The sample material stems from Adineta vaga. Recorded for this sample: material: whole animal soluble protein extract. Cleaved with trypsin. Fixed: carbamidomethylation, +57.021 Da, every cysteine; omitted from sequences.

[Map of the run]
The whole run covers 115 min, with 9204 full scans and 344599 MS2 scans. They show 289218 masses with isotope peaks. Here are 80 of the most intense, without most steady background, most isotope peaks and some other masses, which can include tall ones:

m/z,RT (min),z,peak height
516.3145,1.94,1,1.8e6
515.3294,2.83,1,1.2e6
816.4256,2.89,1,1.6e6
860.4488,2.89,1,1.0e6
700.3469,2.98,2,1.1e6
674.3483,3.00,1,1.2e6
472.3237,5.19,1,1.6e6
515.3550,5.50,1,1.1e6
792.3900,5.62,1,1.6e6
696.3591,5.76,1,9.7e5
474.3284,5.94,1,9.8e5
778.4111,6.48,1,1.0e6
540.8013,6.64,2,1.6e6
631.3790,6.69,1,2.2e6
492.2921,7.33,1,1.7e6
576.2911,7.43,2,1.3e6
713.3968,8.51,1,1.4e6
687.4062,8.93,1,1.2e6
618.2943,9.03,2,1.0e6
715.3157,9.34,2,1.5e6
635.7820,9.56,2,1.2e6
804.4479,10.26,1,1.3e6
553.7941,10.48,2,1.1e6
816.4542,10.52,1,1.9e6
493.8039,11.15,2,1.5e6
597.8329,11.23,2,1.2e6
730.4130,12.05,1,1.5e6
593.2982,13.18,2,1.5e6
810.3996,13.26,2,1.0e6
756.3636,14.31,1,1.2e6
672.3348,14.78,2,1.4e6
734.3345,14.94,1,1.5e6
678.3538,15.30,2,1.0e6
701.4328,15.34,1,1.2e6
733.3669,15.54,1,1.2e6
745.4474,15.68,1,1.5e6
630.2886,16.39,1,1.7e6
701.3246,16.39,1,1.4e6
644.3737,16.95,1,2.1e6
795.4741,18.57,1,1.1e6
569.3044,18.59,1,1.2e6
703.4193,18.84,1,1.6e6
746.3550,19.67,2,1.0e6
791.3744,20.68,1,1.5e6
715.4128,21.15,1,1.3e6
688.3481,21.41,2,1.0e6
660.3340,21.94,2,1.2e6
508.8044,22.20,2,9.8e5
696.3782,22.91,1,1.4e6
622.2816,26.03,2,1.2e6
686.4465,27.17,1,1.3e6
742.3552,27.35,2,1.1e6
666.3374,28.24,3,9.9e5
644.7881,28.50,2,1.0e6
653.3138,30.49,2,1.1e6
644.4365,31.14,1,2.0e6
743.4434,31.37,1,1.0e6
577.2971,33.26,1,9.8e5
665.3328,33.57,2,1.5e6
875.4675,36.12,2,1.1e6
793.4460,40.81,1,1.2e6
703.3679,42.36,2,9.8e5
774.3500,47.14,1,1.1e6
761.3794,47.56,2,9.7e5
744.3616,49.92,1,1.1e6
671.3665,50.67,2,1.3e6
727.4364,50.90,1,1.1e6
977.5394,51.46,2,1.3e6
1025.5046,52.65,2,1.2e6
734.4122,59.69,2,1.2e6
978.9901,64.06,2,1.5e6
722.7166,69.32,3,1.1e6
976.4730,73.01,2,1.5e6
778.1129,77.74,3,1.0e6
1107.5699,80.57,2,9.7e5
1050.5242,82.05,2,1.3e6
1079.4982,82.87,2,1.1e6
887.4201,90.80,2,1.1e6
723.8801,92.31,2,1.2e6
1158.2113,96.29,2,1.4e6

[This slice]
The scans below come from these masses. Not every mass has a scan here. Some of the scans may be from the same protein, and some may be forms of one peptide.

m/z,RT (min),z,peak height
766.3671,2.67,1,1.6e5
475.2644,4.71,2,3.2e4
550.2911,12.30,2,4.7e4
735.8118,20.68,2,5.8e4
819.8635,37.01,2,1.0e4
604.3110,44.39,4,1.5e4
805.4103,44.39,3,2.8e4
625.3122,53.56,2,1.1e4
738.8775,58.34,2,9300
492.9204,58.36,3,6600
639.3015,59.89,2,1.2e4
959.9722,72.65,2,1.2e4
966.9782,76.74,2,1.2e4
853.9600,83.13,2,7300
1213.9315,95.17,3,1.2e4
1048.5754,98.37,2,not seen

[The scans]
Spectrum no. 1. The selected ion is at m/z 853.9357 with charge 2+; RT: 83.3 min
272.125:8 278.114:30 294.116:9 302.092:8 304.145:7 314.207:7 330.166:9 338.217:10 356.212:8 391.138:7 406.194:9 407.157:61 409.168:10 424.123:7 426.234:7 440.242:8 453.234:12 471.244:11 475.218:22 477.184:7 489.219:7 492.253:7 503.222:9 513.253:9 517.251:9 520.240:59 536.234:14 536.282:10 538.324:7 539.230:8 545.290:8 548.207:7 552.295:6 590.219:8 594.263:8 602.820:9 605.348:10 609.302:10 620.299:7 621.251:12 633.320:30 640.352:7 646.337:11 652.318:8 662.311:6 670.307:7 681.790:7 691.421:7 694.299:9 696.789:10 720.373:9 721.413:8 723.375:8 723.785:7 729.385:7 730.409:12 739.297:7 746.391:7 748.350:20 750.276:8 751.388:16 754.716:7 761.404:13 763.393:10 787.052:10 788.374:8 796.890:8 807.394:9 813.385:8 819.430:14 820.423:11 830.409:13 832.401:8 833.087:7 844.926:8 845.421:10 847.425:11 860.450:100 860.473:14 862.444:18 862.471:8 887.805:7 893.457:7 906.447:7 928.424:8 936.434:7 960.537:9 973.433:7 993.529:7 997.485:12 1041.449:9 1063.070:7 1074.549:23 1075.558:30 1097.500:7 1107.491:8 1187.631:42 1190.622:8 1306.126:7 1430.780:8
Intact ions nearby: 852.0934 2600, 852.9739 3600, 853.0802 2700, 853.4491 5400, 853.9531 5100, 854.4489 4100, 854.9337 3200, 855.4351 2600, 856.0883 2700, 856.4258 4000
Ranking:
* NYELLDVPGFDSPIK (prob. 99%)
Protein: Nephrocystin-3 (EDS130_LOCUS37835, A0A815MN76, Adineta ricciae)
Explained peaks: b2 278.114, int. YEL 406.194, b3 407.157, int. ELLD 471.244, b4-NH3 503.222, b4 520.240, b5 633.320, b6 748.350, y7 763.393, a7 819.430, precursor-H2O^2+ 844.926, precursor-NH3^2+ 845.421, b7 847.425, y8 860.450, y10 1074.549, y10 isotope 1075.558, y11 1187.631

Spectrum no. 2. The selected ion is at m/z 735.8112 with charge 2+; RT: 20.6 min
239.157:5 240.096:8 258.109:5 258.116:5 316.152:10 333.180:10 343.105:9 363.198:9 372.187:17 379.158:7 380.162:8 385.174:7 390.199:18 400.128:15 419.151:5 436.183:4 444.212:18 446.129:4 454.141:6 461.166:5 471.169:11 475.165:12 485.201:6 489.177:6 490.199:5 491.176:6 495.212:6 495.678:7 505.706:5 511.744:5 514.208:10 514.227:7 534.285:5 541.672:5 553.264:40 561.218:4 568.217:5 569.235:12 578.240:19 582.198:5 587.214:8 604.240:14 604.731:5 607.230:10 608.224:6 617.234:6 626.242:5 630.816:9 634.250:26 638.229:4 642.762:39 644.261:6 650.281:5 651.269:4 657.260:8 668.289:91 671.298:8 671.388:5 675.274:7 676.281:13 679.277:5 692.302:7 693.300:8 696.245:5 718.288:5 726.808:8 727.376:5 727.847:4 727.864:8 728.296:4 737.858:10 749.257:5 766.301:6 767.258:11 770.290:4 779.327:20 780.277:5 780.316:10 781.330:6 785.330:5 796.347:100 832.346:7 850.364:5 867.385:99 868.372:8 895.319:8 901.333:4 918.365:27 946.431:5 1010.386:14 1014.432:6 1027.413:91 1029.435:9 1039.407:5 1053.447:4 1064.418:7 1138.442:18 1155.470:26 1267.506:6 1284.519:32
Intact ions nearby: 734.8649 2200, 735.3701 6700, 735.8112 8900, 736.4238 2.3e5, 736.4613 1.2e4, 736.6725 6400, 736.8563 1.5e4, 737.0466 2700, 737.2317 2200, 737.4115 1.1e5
Ranking:
* SVEQCAQDYENK (prob. 99%)
Protein: ethanolamine kinase (EDS130_LOCUS28726, A0A815BAV5, Adineta ricciae)
Explained peaks: int. EQ-H2O 240.096, int. EQ 258.109, b3 316.152, y3-H2O 372.187, y3 390.199, b4 444.212, int. EQCA 489.177, y8-NH3^2+ 505.706, y8^2+ 514.208, y4 553.264, y9-H2O^2+ 569.235, y9^2+ 578.240, b5-NH3 587.214, b5 604.240, y10-NH3^2+ 634.250, y10^2+ 642.762, y5-H2O 650.281, y5-NH3 651.269, b6-H2O 657.260, y5 668.289, b6 675.274, y11^2+ 692.302, precursor-H2O^2+ 726.808, y6-NH3 779.327, b7-H2O 785.330, y6 796.347, y7-NH3 850.364, y7 867.385, b8-NH3 901.333, b8 918.365, y8-NH3 1010.386, y8 1027.413, y9-NH3 1138.442, y9 1155.470, y10-NH3 1267.506, y10 1284.519

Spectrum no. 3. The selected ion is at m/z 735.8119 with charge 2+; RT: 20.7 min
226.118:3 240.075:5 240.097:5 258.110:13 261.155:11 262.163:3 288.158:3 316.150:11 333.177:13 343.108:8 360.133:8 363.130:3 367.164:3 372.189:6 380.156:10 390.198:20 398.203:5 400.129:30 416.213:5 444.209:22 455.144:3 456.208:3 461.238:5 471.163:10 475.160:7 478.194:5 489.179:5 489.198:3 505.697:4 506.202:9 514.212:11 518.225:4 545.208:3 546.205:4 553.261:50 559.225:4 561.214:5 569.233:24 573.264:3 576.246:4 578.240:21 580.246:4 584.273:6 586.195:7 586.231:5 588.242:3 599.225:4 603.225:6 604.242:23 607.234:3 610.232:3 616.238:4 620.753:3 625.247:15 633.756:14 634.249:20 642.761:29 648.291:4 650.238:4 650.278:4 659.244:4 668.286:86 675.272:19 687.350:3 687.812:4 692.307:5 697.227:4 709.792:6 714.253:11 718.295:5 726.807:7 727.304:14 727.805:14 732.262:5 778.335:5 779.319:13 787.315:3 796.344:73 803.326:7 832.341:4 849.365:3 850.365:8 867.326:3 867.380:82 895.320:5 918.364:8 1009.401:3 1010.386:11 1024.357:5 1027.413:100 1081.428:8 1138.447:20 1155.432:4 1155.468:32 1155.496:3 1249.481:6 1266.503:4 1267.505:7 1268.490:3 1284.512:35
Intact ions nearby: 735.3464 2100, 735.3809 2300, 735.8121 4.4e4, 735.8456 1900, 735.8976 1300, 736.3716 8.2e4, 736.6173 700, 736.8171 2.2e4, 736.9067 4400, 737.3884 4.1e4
The same precursor as scan 2 and at about the same time. Shared peaks include scan 2's y6, y7, y8, y8^2+, y9, y9^2+, y10 and y10^2+.
Ranking:
* SVEQCAQDYENK (prob. 99%)
Protein: ethanolamine kinase (EDS130_LOCUS28726, A0A815BAV5, Adineta ricciae)
Explained peaks: int. EQ-H2O 240.097, int. EQ 258.110, y2 261.155, a3 288.158, b3 316.150, int. QCA 360.133, y3-H2O 372.189, y3 390.198, a4 416.213, b4 444.209, int. CAQD 475.160, int. AQDY 478.194, int. EQCA 489.179, y8-NH3^2+ 505.697, y8^2+ 514.212, y4 553.261, y9-H2O^2+ 569.233, a5 576.246, y9^2+ 578.240, b5-H2O 586.231, b5 604.242, y10-H2O^2+ 633.756, y10-NH3^2+ 634.249, y10^2+ 642.761, y5-H2O 650.278, y5 668.286, b6 675.272, precursor-H2O^2+ 726.807, precursor-NH3^2+ 727.304, precursor-NH3^2+ isotope 727.805, y6-H2O 778.335, y6-NH3 779.319, y6 796.344, b7 803.326, y7-H2O 849.365, y7-NH3 850.365, y7 867.380, b8 918.364, y8-H2O 1009.401, y8-NH3 1010.386, y8 1027.413, b9 1081.428, y9-NH3 1138.447, y9 1155.468, y10-H2O 1266.503, y10-NH3 1267.505, y10 1284.512

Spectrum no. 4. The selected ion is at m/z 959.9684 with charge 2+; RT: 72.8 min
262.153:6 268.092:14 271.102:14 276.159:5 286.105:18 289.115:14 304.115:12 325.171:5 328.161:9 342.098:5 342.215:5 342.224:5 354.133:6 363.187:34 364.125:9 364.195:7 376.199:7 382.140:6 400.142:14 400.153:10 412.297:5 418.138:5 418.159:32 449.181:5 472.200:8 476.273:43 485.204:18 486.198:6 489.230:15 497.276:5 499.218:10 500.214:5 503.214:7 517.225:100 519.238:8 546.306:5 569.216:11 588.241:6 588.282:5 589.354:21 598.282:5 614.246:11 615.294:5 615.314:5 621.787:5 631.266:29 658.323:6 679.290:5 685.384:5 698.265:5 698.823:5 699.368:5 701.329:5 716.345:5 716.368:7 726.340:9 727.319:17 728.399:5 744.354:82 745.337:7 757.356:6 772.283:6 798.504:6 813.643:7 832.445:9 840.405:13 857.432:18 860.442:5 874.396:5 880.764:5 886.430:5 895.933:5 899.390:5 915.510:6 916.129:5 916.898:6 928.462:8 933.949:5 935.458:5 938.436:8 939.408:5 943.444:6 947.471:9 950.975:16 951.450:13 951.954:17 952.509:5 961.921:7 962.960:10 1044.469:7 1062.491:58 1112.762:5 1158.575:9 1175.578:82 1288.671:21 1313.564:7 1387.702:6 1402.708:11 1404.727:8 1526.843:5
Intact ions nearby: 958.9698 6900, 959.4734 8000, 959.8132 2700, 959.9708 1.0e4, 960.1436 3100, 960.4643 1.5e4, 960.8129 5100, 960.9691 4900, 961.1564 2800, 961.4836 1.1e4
Ranking:
* SS[Formyl]SNINIIDDNEILSEK (prob. 30%)
* SSS[Formyl]NINIIDDNEILSEK (prob. 30%)
* S[Formyl]SSNINIIDDNEILSEK (prob. 30%)
Protein: a variant or close relative of ethanolamine kinase (EDS130_LOCUS28726, A0A815BAV5, Adineta ricciae)
Explained peaks for the first candidate: y2 276.159, y3 363.187, y4 476.273, a5 489.230, b5-H2O 499.218, b5 517.225, y10^2+ 588.282, y5 589.354, b6-NH3 614.246, b6 631.266, b7-H2O 726.340, b7-NH3 727.319, b7 744.354, y7 832.445, b8-NH3 840.405, b8 857.432, y8 947.471, precursor-H2O^2+ 950.975, precursor-NH3^2+ 951.450, precursor-NH3^2+ isotope 951.954, y9-H2O 1044.469, y9 1062.491, y10-NH3 1158.575, y10 1175.578, y11 1288.671, b12-NH3 1313.564, y12 1402.708

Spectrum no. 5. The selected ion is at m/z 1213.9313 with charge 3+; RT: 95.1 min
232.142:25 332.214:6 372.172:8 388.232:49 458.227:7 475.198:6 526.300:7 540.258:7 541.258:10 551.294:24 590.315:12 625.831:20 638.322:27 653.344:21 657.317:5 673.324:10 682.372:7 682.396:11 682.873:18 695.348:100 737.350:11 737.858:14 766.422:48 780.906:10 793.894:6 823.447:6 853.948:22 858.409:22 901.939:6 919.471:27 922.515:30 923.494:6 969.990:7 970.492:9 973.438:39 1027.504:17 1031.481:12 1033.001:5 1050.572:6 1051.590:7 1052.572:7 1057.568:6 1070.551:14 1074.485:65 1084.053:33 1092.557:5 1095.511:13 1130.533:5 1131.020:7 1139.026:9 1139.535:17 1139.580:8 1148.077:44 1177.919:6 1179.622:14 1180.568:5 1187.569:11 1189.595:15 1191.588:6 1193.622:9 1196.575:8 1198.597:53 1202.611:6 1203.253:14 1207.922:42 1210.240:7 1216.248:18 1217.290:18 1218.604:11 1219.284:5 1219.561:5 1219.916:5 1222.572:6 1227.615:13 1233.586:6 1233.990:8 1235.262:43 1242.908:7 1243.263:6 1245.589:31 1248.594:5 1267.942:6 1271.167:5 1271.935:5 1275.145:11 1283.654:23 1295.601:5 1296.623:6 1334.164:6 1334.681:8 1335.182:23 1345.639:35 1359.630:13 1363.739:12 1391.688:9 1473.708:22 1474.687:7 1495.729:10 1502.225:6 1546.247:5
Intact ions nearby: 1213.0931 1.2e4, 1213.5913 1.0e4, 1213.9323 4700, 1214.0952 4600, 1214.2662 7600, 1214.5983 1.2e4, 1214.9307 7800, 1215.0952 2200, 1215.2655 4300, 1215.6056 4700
Ranking:
* QCAPGLLGVQEALPQQM[Oxidation]SDLQADLSDYGSYGVGR (prob. 55%)
Protein: Endonuclease/exonuclease/phosphatase domain-containing protein (XAT740_LOCUS7426, A0A813YT17, Adineta ricciae), if the peptide is right
Explained peaks: y2 232.142, y4 388.232, y5 551.294, y6 638.322, y7 695.348, y8 858.409, y9 973.438, precursor-H2O^3+ 1207.922, y13 1359.630

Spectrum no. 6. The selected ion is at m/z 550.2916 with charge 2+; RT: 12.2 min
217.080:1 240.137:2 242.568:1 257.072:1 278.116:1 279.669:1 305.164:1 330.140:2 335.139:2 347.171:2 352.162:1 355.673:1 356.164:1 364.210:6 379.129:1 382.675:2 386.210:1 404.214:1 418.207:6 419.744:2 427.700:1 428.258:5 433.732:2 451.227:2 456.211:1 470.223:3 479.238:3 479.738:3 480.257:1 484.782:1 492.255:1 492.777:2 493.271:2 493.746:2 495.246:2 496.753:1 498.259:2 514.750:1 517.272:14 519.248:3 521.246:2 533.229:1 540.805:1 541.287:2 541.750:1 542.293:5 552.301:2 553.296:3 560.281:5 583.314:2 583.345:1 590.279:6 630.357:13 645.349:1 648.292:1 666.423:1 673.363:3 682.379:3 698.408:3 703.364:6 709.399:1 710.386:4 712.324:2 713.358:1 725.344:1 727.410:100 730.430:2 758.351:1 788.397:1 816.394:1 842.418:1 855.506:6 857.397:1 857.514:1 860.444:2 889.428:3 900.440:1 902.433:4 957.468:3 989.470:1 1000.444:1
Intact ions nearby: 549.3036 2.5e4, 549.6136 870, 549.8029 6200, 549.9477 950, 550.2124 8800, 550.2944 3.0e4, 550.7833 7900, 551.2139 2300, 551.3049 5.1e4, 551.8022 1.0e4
Ranking:
* [Acetyl]-TTQPIVENR (prob. 65%)
Protein: ethanolamine kinase (EDS130_LOCUS28726, A0A815BAV5, Adineta ricciae), if the peptide is right
Explained peaks: y6^2+ 364.210, y3 418.207, b4 470.223, y4 517.272, precursor-H2O^2+ 541.287, int. PIVEN 553.296, b5 583.314, y5 630.357, b6 682.379, y6-H2O 709.399, y6-NH3 710.386, y6 727.410

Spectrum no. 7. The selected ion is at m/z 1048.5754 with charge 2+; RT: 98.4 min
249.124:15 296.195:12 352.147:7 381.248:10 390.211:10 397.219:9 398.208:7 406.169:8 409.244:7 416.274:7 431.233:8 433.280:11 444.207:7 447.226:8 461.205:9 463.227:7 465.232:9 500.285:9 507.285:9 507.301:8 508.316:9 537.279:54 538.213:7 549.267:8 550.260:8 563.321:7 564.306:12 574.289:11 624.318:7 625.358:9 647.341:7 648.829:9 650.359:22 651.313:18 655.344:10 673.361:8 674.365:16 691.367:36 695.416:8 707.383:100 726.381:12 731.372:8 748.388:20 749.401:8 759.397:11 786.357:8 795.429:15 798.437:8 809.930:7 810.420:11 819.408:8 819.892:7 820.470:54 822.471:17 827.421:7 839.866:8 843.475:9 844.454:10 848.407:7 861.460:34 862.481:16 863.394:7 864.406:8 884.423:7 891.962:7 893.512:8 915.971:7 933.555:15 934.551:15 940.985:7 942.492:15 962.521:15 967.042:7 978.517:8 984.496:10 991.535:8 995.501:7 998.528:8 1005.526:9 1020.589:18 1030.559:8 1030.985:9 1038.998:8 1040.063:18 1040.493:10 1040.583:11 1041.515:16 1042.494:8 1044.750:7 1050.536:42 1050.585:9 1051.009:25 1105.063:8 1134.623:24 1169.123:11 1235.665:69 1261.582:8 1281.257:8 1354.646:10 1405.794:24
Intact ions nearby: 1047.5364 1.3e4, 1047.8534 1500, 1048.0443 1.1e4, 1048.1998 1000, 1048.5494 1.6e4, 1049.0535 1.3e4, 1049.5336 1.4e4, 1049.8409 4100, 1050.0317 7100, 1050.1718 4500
Ranking:
* LVTFTEGITNSILGLFNTR (prob. 99%)
Protein: ethanolamine kinase (EDS130_LOCUS28726, A0A815BAV5, Adineta ricciae)
Explained peaks: int. TF 249.124, b3-H2O 296.195, y3 390.211, y4 537.279, y5 650.359, b6-H2O 673.361, b6 691.367, y6 707.383, b7 748.388, y14-NH3^2+ 759.397, y15-NH3^2+ 809.930, y7 820.470, b8-H2O 843.475, b8 861.460, y16^2+ 891.962, y8 933.555, y8 isotope 934.551, y17^2+ 942.492, b9 962.521, y9 1020.589, precursor-NH3^2+ 1040.063, y10 1134.623, y11 1235.665, y13 1405.794

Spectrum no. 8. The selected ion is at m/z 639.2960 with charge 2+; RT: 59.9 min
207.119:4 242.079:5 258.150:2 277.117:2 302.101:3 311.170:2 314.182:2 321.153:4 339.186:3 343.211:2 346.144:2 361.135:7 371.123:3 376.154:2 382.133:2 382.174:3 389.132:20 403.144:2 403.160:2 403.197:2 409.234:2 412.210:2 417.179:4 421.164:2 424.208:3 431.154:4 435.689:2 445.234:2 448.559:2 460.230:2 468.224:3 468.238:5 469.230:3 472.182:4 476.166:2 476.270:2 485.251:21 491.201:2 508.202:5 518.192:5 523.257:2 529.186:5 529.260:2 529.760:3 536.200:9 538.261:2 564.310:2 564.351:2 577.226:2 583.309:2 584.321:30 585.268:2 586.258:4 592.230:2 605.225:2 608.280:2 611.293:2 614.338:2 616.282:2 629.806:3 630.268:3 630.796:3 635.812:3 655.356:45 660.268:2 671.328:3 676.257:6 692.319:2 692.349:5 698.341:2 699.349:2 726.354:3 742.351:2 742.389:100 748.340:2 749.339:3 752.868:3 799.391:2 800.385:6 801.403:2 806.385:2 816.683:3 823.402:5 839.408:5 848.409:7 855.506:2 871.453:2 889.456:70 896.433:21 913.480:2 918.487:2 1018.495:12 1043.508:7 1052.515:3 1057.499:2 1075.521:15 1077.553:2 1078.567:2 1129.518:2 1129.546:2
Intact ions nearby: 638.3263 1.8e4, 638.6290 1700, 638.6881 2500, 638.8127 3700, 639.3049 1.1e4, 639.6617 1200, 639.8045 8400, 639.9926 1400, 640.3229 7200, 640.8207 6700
Ranking:
* DSGEFSAVFYR (prob. 99%)
Protein: Endonuclease/exonuclease/phosphatase domain-containing protein (XAT740_LOCUS7426, A0A813YT17, Adineta ricciae)
Explained peaks: b3-H2O 242.079, int. EF 277.117, y2-NH3 321.153, a4 361.135, b4-H2O 371.123, b4 389.132, y7^2+ 445.234, y3-NH3 468.224, y3 485.251, a5 508.202, b5-H2O 518.192, y9-H2O^2+ 529.260, b5 536.200, y9^2+ 538.261, y4 584.321, b6-H2O 605.225, y5 655.356, b7-H2O 676.257, y6 742.389, y7-H2O 871.453, y7 889.456, y8 1018.495, y9 1075.521

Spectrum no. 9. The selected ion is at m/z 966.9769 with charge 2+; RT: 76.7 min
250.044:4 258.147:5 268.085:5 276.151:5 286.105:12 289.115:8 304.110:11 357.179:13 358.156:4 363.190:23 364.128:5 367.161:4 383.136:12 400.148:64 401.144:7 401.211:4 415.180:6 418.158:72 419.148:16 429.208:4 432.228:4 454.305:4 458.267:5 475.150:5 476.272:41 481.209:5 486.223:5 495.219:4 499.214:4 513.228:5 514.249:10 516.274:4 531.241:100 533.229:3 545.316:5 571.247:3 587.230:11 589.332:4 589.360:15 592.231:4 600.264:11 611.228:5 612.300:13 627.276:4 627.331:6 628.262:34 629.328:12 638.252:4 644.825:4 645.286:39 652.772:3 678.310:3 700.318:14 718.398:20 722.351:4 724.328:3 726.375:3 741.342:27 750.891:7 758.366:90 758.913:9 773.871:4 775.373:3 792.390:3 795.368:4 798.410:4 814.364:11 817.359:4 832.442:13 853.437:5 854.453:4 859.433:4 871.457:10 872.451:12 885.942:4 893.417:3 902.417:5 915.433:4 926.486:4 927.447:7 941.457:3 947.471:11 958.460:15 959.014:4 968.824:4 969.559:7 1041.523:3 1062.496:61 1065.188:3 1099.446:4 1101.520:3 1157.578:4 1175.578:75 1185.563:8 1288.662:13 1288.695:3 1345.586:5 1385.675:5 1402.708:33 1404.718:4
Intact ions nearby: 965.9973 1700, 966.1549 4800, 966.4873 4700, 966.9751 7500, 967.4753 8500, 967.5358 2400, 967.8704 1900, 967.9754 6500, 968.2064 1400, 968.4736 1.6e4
Ranking:
* [Acetyl]-SSSNINIIDDNEILSEK (prob. 99%)
Protein: a variant or close relative of ethanolamine kinase (EDS130_LOCUS28726, A0A815BAV5, Adineta ricciae)
Explained peaks: y2-H2O 258.147, y2 276.151, b3-H2O 286.105, int. SSN 289.115, b3 304.110, int. NEI 357.179, y3 363.190, b4-H2O 400.148, b4 418.158, int. SNIN 429.208, int. INII 454.305, y4-H2O 458.267, y4 476.272, b5-H2O 513.228, b5 531.241, y5 589.360, b6-H2O 627.276, b6-NH3 628.262, b6 645.286, y6 718.398, b7-NH3 741.342, b7 758.366, y7 832.442, b8-H2O 853.437, b8 871.457, y8 947.471, precursor-NH3^2+ 958.460, y9 1062.496, b10 1101.520, y10-H2O 1157.578, y10 1175.578, y11 1288.662, y12-NH3 1385.675, y12 1402.708

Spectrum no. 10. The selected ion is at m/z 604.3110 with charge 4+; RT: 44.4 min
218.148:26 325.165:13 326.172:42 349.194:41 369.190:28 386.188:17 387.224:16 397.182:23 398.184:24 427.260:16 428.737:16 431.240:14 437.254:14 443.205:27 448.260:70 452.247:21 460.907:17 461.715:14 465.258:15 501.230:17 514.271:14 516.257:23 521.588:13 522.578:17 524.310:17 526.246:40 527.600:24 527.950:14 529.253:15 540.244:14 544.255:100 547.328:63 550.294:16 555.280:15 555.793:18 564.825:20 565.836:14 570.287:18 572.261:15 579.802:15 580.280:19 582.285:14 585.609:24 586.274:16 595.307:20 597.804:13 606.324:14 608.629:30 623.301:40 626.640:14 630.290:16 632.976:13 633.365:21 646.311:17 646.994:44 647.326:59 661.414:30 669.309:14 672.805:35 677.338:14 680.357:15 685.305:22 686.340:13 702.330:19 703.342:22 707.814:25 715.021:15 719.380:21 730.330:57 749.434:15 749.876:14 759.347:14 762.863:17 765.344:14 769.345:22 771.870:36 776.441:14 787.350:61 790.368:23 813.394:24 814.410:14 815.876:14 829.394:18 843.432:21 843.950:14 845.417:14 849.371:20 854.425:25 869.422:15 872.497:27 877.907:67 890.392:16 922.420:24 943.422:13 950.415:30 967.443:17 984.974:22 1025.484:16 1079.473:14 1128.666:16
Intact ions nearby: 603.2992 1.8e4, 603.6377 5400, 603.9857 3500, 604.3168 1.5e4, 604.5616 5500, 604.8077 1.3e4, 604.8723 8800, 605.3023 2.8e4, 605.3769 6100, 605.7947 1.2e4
Ranking:
* TGTHFWGYQAHGAKPDIVVMAK (prob. 99%)
Protein: a variant or close relative of Alanine--glyoxylate aminotransferase 2, mitochondrial (XAT740_LOCUS4584, A0A813V649, Adineta ricciae)
Explained peaks: y2 218.148, int. PDI 326.172, y3 349.194, a4 369.190, b4 397.182, y4-NH3 431.240, int. GTHF 443.205, y4 448.260, a5 516.257, int. PDIVV 524.310, b5-H2O 526.246, b5 544.255, y5 547.328, y11^2+ 564.825, int. THFW 572.261, b16^3+ 585.609, b17^3+ 623.301, y12^2+ 633.365, b13^2+ 707.814, b6 730.330, b14-H2O^2+ 762.863, b7-H2O 769.345, b14^2+ 771.870, b7 787.350, y8 872.497, b16^2+ 877.907, a8 922.420, b8 950.415, y11 1128.666

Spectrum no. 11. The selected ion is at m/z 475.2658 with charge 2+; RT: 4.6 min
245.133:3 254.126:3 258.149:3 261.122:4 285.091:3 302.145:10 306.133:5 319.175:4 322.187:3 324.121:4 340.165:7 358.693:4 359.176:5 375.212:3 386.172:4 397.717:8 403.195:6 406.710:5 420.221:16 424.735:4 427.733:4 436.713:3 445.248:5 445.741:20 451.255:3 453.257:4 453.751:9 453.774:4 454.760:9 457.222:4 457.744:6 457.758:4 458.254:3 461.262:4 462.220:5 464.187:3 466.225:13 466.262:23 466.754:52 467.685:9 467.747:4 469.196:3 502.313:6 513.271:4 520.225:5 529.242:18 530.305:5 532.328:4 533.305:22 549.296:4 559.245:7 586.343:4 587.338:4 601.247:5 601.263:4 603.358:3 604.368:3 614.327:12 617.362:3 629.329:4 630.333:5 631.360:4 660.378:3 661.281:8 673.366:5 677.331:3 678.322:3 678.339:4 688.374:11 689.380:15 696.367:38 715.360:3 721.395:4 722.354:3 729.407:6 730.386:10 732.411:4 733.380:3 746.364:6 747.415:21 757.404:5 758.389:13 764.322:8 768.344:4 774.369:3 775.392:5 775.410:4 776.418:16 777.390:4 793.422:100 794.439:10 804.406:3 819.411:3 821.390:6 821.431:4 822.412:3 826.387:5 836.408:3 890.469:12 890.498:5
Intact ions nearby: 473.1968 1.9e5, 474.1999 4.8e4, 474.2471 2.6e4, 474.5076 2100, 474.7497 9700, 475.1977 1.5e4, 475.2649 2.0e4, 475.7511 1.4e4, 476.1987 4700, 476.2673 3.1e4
Ranking:
* RPYLTGSR (prob. 99%)
Protein: a variant or close relative of Alanine--glyoxylate aminotransferase 2, mitochondrial (XAT740_LOCUS4584, A0A813V649, Adineta ricciae)
Explained peaks: y5-H2O^2+ 258.149, int. PY 261.122, y3-NH3 302.145, y3 319.175, y4-NH3 403.195, y4 420.221, precursor-H2O^2+ 466.262, precursor-NH3^2+ 466.754, a4 502.313, b4 530.305, y5 533.305, a5 603.358, b5-NH3 614.327, b5 631.360, b6 688.374, y6 696.367, a7 747.415, b7-H2O 757.404, b7-NH3 758.389, b7 775.410, y7 793.422

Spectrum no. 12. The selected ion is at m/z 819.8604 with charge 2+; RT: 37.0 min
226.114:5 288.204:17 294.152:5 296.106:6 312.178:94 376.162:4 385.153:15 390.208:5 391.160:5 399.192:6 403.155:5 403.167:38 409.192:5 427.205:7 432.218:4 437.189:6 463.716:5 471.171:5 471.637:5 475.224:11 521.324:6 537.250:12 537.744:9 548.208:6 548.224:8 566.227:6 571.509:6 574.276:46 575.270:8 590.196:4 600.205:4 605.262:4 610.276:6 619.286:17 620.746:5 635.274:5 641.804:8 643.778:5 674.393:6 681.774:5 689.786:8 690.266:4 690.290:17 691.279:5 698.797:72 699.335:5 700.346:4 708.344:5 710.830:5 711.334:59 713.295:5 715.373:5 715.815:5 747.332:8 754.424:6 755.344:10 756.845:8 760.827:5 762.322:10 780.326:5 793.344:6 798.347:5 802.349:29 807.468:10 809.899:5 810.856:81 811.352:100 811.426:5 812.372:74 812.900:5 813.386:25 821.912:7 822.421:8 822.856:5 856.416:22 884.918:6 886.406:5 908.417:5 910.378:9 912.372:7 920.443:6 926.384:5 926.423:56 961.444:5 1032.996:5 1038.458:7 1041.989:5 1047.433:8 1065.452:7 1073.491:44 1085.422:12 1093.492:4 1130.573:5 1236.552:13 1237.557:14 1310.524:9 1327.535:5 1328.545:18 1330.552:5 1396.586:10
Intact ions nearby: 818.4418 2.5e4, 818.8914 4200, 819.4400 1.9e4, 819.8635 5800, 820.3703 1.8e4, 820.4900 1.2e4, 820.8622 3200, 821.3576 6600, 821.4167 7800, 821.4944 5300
Ranking: none found

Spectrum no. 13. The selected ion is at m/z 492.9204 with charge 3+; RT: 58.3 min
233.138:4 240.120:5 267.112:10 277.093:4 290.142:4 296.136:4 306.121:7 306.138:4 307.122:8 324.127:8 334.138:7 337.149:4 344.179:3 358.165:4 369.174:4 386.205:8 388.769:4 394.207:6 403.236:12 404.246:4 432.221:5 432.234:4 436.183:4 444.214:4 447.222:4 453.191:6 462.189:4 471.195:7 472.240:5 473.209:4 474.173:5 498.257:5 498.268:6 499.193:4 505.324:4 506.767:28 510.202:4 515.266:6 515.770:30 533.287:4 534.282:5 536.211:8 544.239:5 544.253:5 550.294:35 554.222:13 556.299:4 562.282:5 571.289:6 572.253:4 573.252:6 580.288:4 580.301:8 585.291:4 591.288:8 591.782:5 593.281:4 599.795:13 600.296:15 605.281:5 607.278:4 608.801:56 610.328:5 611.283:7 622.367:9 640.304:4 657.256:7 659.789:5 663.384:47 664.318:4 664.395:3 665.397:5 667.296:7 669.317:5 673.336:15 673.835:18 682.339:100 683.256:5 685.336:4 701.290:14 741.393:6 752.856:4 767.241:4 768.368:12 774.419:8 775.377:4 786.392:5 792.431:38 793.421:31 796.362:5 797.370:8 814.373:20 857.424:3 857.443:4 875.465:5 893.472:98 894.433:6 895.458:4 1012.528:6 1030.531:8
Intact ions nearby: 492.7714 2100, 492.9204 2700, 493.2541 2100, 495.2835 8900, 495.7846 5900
Ranking:
* LFGEHTELFIDR (prob. 99%)
Protein: ethanolamine kinase (EDS130_LOCUS28726, A0A815BAV5, Adineta ricciae)
Explained peaks: y2 290.142, int. FGE 334.138, int. TEL 344.179, y3-NH3 386.205, y3 403.236, b4 447.222, int. FGEH 471.195, y8-H2O^2+ 506.767, y8^2+ 515.770, y4 550.294, y9-H2O^2+ 571.289, y9^2+ 580.288, y10-H2O^2+ 599.795, y10-NH3^2+ 600.296, y10^2+ 608.801, y5 663.384, y11-H2O^2+ 673.336, y11-NH3^2+ 673.835, y11^2+ 682.339, b6 685.336, y6-H2O 774.419, y6 792.431, b7-H2O 796.362, b7 814.373, y7-H2O 875.465, y7 893.472, y8-H2O 1012.528, y8 1030.531

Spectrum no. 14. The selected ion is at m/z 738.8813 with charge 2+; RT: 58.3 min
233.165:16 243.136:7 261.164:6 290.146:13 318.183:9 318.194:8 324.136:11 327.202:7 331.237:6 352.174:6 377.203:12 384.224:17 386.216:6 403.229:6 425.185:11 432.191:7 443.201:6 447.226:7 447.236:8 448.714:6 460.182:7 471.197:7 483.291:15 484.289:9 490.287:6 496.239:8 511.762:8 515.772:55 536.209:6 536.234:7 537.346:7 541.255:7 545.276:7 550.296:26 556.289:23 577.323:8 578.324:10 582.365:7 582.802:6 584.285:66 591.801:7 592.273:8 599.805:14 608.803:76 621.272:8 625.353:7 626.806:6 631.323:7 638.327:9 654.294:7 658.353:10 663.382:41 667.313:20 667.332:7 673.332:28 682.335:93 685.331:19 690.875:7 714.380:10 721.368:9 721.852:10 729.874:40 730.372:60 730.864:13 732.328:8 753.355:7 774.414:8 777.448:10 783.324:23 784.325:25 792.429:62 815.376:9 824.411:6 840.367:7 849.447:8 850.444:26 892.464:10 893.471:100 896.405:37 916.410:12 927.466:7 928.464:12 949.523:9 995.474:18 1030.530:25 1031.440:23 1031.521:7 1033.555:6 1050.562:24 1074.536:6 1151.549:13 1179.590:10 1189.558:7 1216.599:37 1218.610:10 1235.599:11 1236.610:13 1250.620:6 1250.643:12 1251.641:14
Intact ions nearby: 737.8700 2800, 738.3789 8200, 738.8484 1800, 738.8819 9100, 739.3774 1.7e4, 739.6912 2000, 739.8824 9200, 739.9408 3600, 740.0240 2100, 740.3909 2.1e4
Same neutral mass as scan 13, in a different charge state and at about the same time. Recurring here: scan 13's y4, y5, y6, y7, y8, y8^2+, y10^2+ and y11^2+.
Ranking:
* LFGEHTELFIDR (prob. 99%)
Protein: ethanolamine kinase (EDS130_LOCUS28726, A0A815BAV5, Adineta ricciae)
Explained peaks: a2 233.165, int. EL 243.136, b2 261.164, y2 290.146, b3 318.183, y3 403.229, b4 447.226, y7^2+ 447.236, int. FGEH 471.197, y8^2+ 515.772, y4 550.296, a5 556.289, b5 584.285, y10-H2O^2+ 599.805, y10^2+ 608.803, y5 663.382, b6-H2O 667.313, y11-H2O^2+ 673.332, y11^2+ 682.335, b6 685.331, precursor-H2O^2+ 729.874, precursor-NH3^2+ 730.372, y6-H2O 774.414, y6 792.429, y7 893.471, b8 927.466, y8 1030.530, b9 1074.536, y10 1216.599
Probably co-isolated: NIVGVVLGCNNYR [z=2] - b3 327.202, b4 384.224, b5 483.291, b6 582.365, y6 783.324, y7 896.405, y8 995.474

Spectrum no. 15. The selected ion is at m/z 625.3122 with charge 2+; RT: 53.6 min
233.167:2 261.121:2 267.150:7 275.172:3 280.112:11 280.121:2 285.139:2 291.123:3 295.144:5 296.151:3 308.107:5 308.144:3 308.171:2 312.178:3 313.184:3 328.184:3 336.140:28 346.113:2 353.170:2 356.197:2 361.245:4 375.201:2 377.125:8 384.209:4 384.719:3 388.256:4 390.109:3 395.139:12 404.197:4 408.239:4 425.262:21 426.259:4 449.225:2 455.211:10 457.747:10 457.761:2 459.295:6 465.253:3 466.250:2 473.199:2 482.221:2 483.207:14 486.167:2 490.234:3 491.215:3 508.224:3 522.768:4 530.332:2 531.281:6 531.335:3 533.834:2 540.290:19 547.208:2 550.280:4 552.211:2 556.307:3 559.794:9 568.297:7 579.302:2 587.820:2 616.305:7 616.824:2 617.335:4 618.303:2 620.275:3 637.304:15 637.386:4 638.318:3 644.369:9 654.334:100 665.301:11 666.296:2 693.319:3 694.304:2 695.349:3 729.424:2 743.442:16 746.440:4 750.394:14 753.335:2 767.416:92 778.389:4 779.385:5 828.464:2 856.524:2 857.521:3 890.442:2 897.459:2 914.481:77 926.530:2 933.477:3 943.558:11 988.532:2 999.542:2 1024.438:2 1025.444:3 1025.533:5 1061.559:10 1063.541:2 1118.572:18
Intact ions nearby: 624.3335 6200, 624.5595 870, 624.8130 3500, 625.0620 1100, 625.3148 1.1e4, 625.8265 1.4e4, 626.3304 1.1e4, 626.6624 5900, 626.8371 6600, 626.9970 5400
Ranking:
* MGFFINDLHR (prob. 50%)
* MGFFLNDLHR (prob. 50%)
Protein: Nephrocystin-3 (EDS130_LOCUS37835, A0A815MN76, Adineta ricciae)
Explained peaks for the first candidate: int. FF-CO 267.150, int. FF 295.144, a3 308.144, y2 312.178, b3 336.140, int. FIN 375.201, y6^2+ 384.209, y3-NH3 408.239, y3 425.262, a4 455.211, y7^2+ 457.747, int. GFFI 465.253, b4 483.207, int. FIND 490.234, y8-NH3^2+ 522.768, y8^2+ 531.281, y4 540.290, y9^2+ 559.794, precursor-H2O^2+ 616.305, y5-NH3 637.304, y5 654.334, y6-NH3 750.394, y6 767.416, y7-NH3 897.459, y7 914.481, y8 1061.559, y9 1118.572

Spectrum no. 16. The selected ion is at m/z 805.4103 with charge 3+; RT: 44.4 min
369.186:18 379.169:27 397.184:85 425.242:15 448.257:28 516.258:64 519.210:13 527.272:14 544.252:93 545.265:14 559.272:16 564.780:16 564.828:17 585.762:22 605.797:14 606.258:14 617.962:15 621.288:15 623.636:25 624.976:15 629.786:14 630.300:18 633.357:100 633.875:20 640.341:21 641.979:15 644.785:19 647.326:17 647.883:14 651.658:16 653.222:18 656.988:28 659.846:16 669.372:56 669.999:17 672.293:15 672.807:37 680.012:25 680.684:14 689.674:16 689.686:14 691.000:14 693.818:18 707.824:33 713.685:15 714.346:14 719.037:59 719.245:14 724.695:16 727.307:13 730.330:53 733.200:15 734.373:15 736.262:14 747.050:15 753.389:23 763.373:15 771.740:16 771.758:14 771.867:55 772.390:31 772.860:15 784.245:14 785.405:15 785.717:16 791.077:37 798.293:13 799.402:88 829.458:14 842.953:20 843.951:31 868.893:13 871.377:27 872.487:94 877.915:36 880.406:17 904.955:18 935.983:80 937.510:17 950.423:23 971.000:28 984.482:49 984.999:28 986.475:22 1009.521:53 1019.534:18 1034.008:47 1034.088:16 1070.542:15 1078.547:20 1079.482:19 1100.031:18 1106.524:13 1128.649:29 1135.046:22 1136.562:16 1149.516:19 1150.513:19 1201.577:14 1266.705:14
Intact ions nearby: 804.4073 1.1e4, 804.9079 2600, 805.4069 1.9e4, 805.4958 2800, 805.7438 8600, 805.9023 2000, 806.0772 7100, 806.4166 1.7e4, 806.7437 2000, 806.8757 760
The same neutral mass as scan 10, at another charge and at about the same time. The peaks in common include scan 10's b13^2+, b14^2+, b16^2+, y4, y8, y11, y11^2+ and y12^2+.
Ranking:
* TGTHFWGYQAHGAKPDIVVMAK (prob. 99%)
Protein: a variant or close relative of Alanine--glyoxylate aminotransferase 2, mitochondrial (XAT740_LOCUS4584, A0A813V649, Adineta ricciae)
Explained peaks: a4 369.186, b4-H2O 379.169, b4 397.184, int. PDIV 425.242, y4 448.257, a5 516.258, b5 544.252, y11^2+ 564.828, y12^2+ 633.357, b12^2+ 672.293, b13^2+ 707.824, y19^3+ 719.037, b6 730.330, b14^2+ 771.867, precursor-H2O^3+ 799.402, y16^2+ 842.953, b16-H2O^2+ 868.893, y8 872.487, b16^2+ 877.915, y17^2+ 935.983, b8 950.423, y18^2+ 1009.521, y11 1128.649, b10 1149.516, b10 isotope 1150.513

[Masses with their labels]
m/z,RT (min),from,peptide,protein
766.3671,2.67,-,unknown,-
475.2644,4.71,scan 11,RPYLTGSR,"a variant or close relative of Alanine--glyoxylate aminotransferase 2, mitochondrial (A0A813V649)"
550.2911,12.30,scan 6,[Acetyl]-TTQPIVENR (uncertain),"ethanolamine kinase (A0A815BAV5), if the peptide is right"
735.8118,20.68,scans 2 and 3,SVEQCAQDYENK,ethanolamine kinase (A0A815BAV5)
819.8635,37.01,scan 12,unknown,-
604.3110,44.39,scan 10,TGTHFWGYQAHGAKPDIVVMAK,"a variant or close relative of Alanine--glyoxylate aminotransferase 2, mitochondrial (A0A813V649)"
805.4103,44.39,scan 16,TGTHFWGYQAHGAKPDIVVMAK,"a variant or close relative of Alanine--glyoxylate aminotransferase 2, mitochondrial (A0A813V649)"
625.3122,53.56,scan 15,MGFFINDLHR (I or L uncertain),Nephrocystin-3 (A0A815MN76)
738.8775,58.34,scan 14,LFGEHTELFIDR,ethanolamine kinase (A0A815BAV5)
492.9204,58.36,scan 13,LFGEHTELFIDR,ethanolamine kinase (A0A815BAV5)
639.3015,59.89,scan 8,DSGEFSAVFYR,Endonuclease/exonuclease/phosphatase domain-containing protein (A0A813YT17)
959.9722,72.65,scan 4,SS[Formyl]SNINIIDDNEILSEK (site uncertain),a variant or close relative of ethanolamine kinase (A0A815BAV5)
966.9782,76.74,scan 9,[Acetyl]-SSSNINIIDDNEILSEK,a variant or close relative of ethanolamine kinase (A0A815BAV5)
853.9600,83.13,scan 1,NYELLDVPGFDSPIK,Nephrocystin-3 (A0A815MN76)
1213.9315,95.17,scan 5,QCAPGLLGVQEALPQQM[Oxidation]SDLQADLSDYGSYGVGR (uncertain),"Endonuclease/exonuclease/phosphatase domain-containing protein (A0A813YT17), if the peptide is right"
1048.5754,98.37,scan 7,LVTFTEGITNSILGLFNTR,ethanolamine kinase (A0A815BAV5)

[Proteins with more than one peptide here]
- Scans 1 and 15: 2 peptides of Nephrocystin-3 (EDS130_LOCUS37835, A0A815MN76, Adineta ricciae). These scans cover residues 393-407 and 1091-1100 of its 1726 residues.
- Scans 2, 3, 4, 7, 9, 13 and 14: 4 peptides of ethanolamine kinase (EDS130_LOCUS28726, A0A815BAV5, Adineta ricciae) or of its close relatives. Scan 6 may belong here too.
- Scans 10, 11 and 16: 2 peptides of Alanine--glyoxylate aminotransferase 2, mitochondrial (XAT740_LOCUS4584, A0A813V649, Adineta ricciae) or of its close relatives.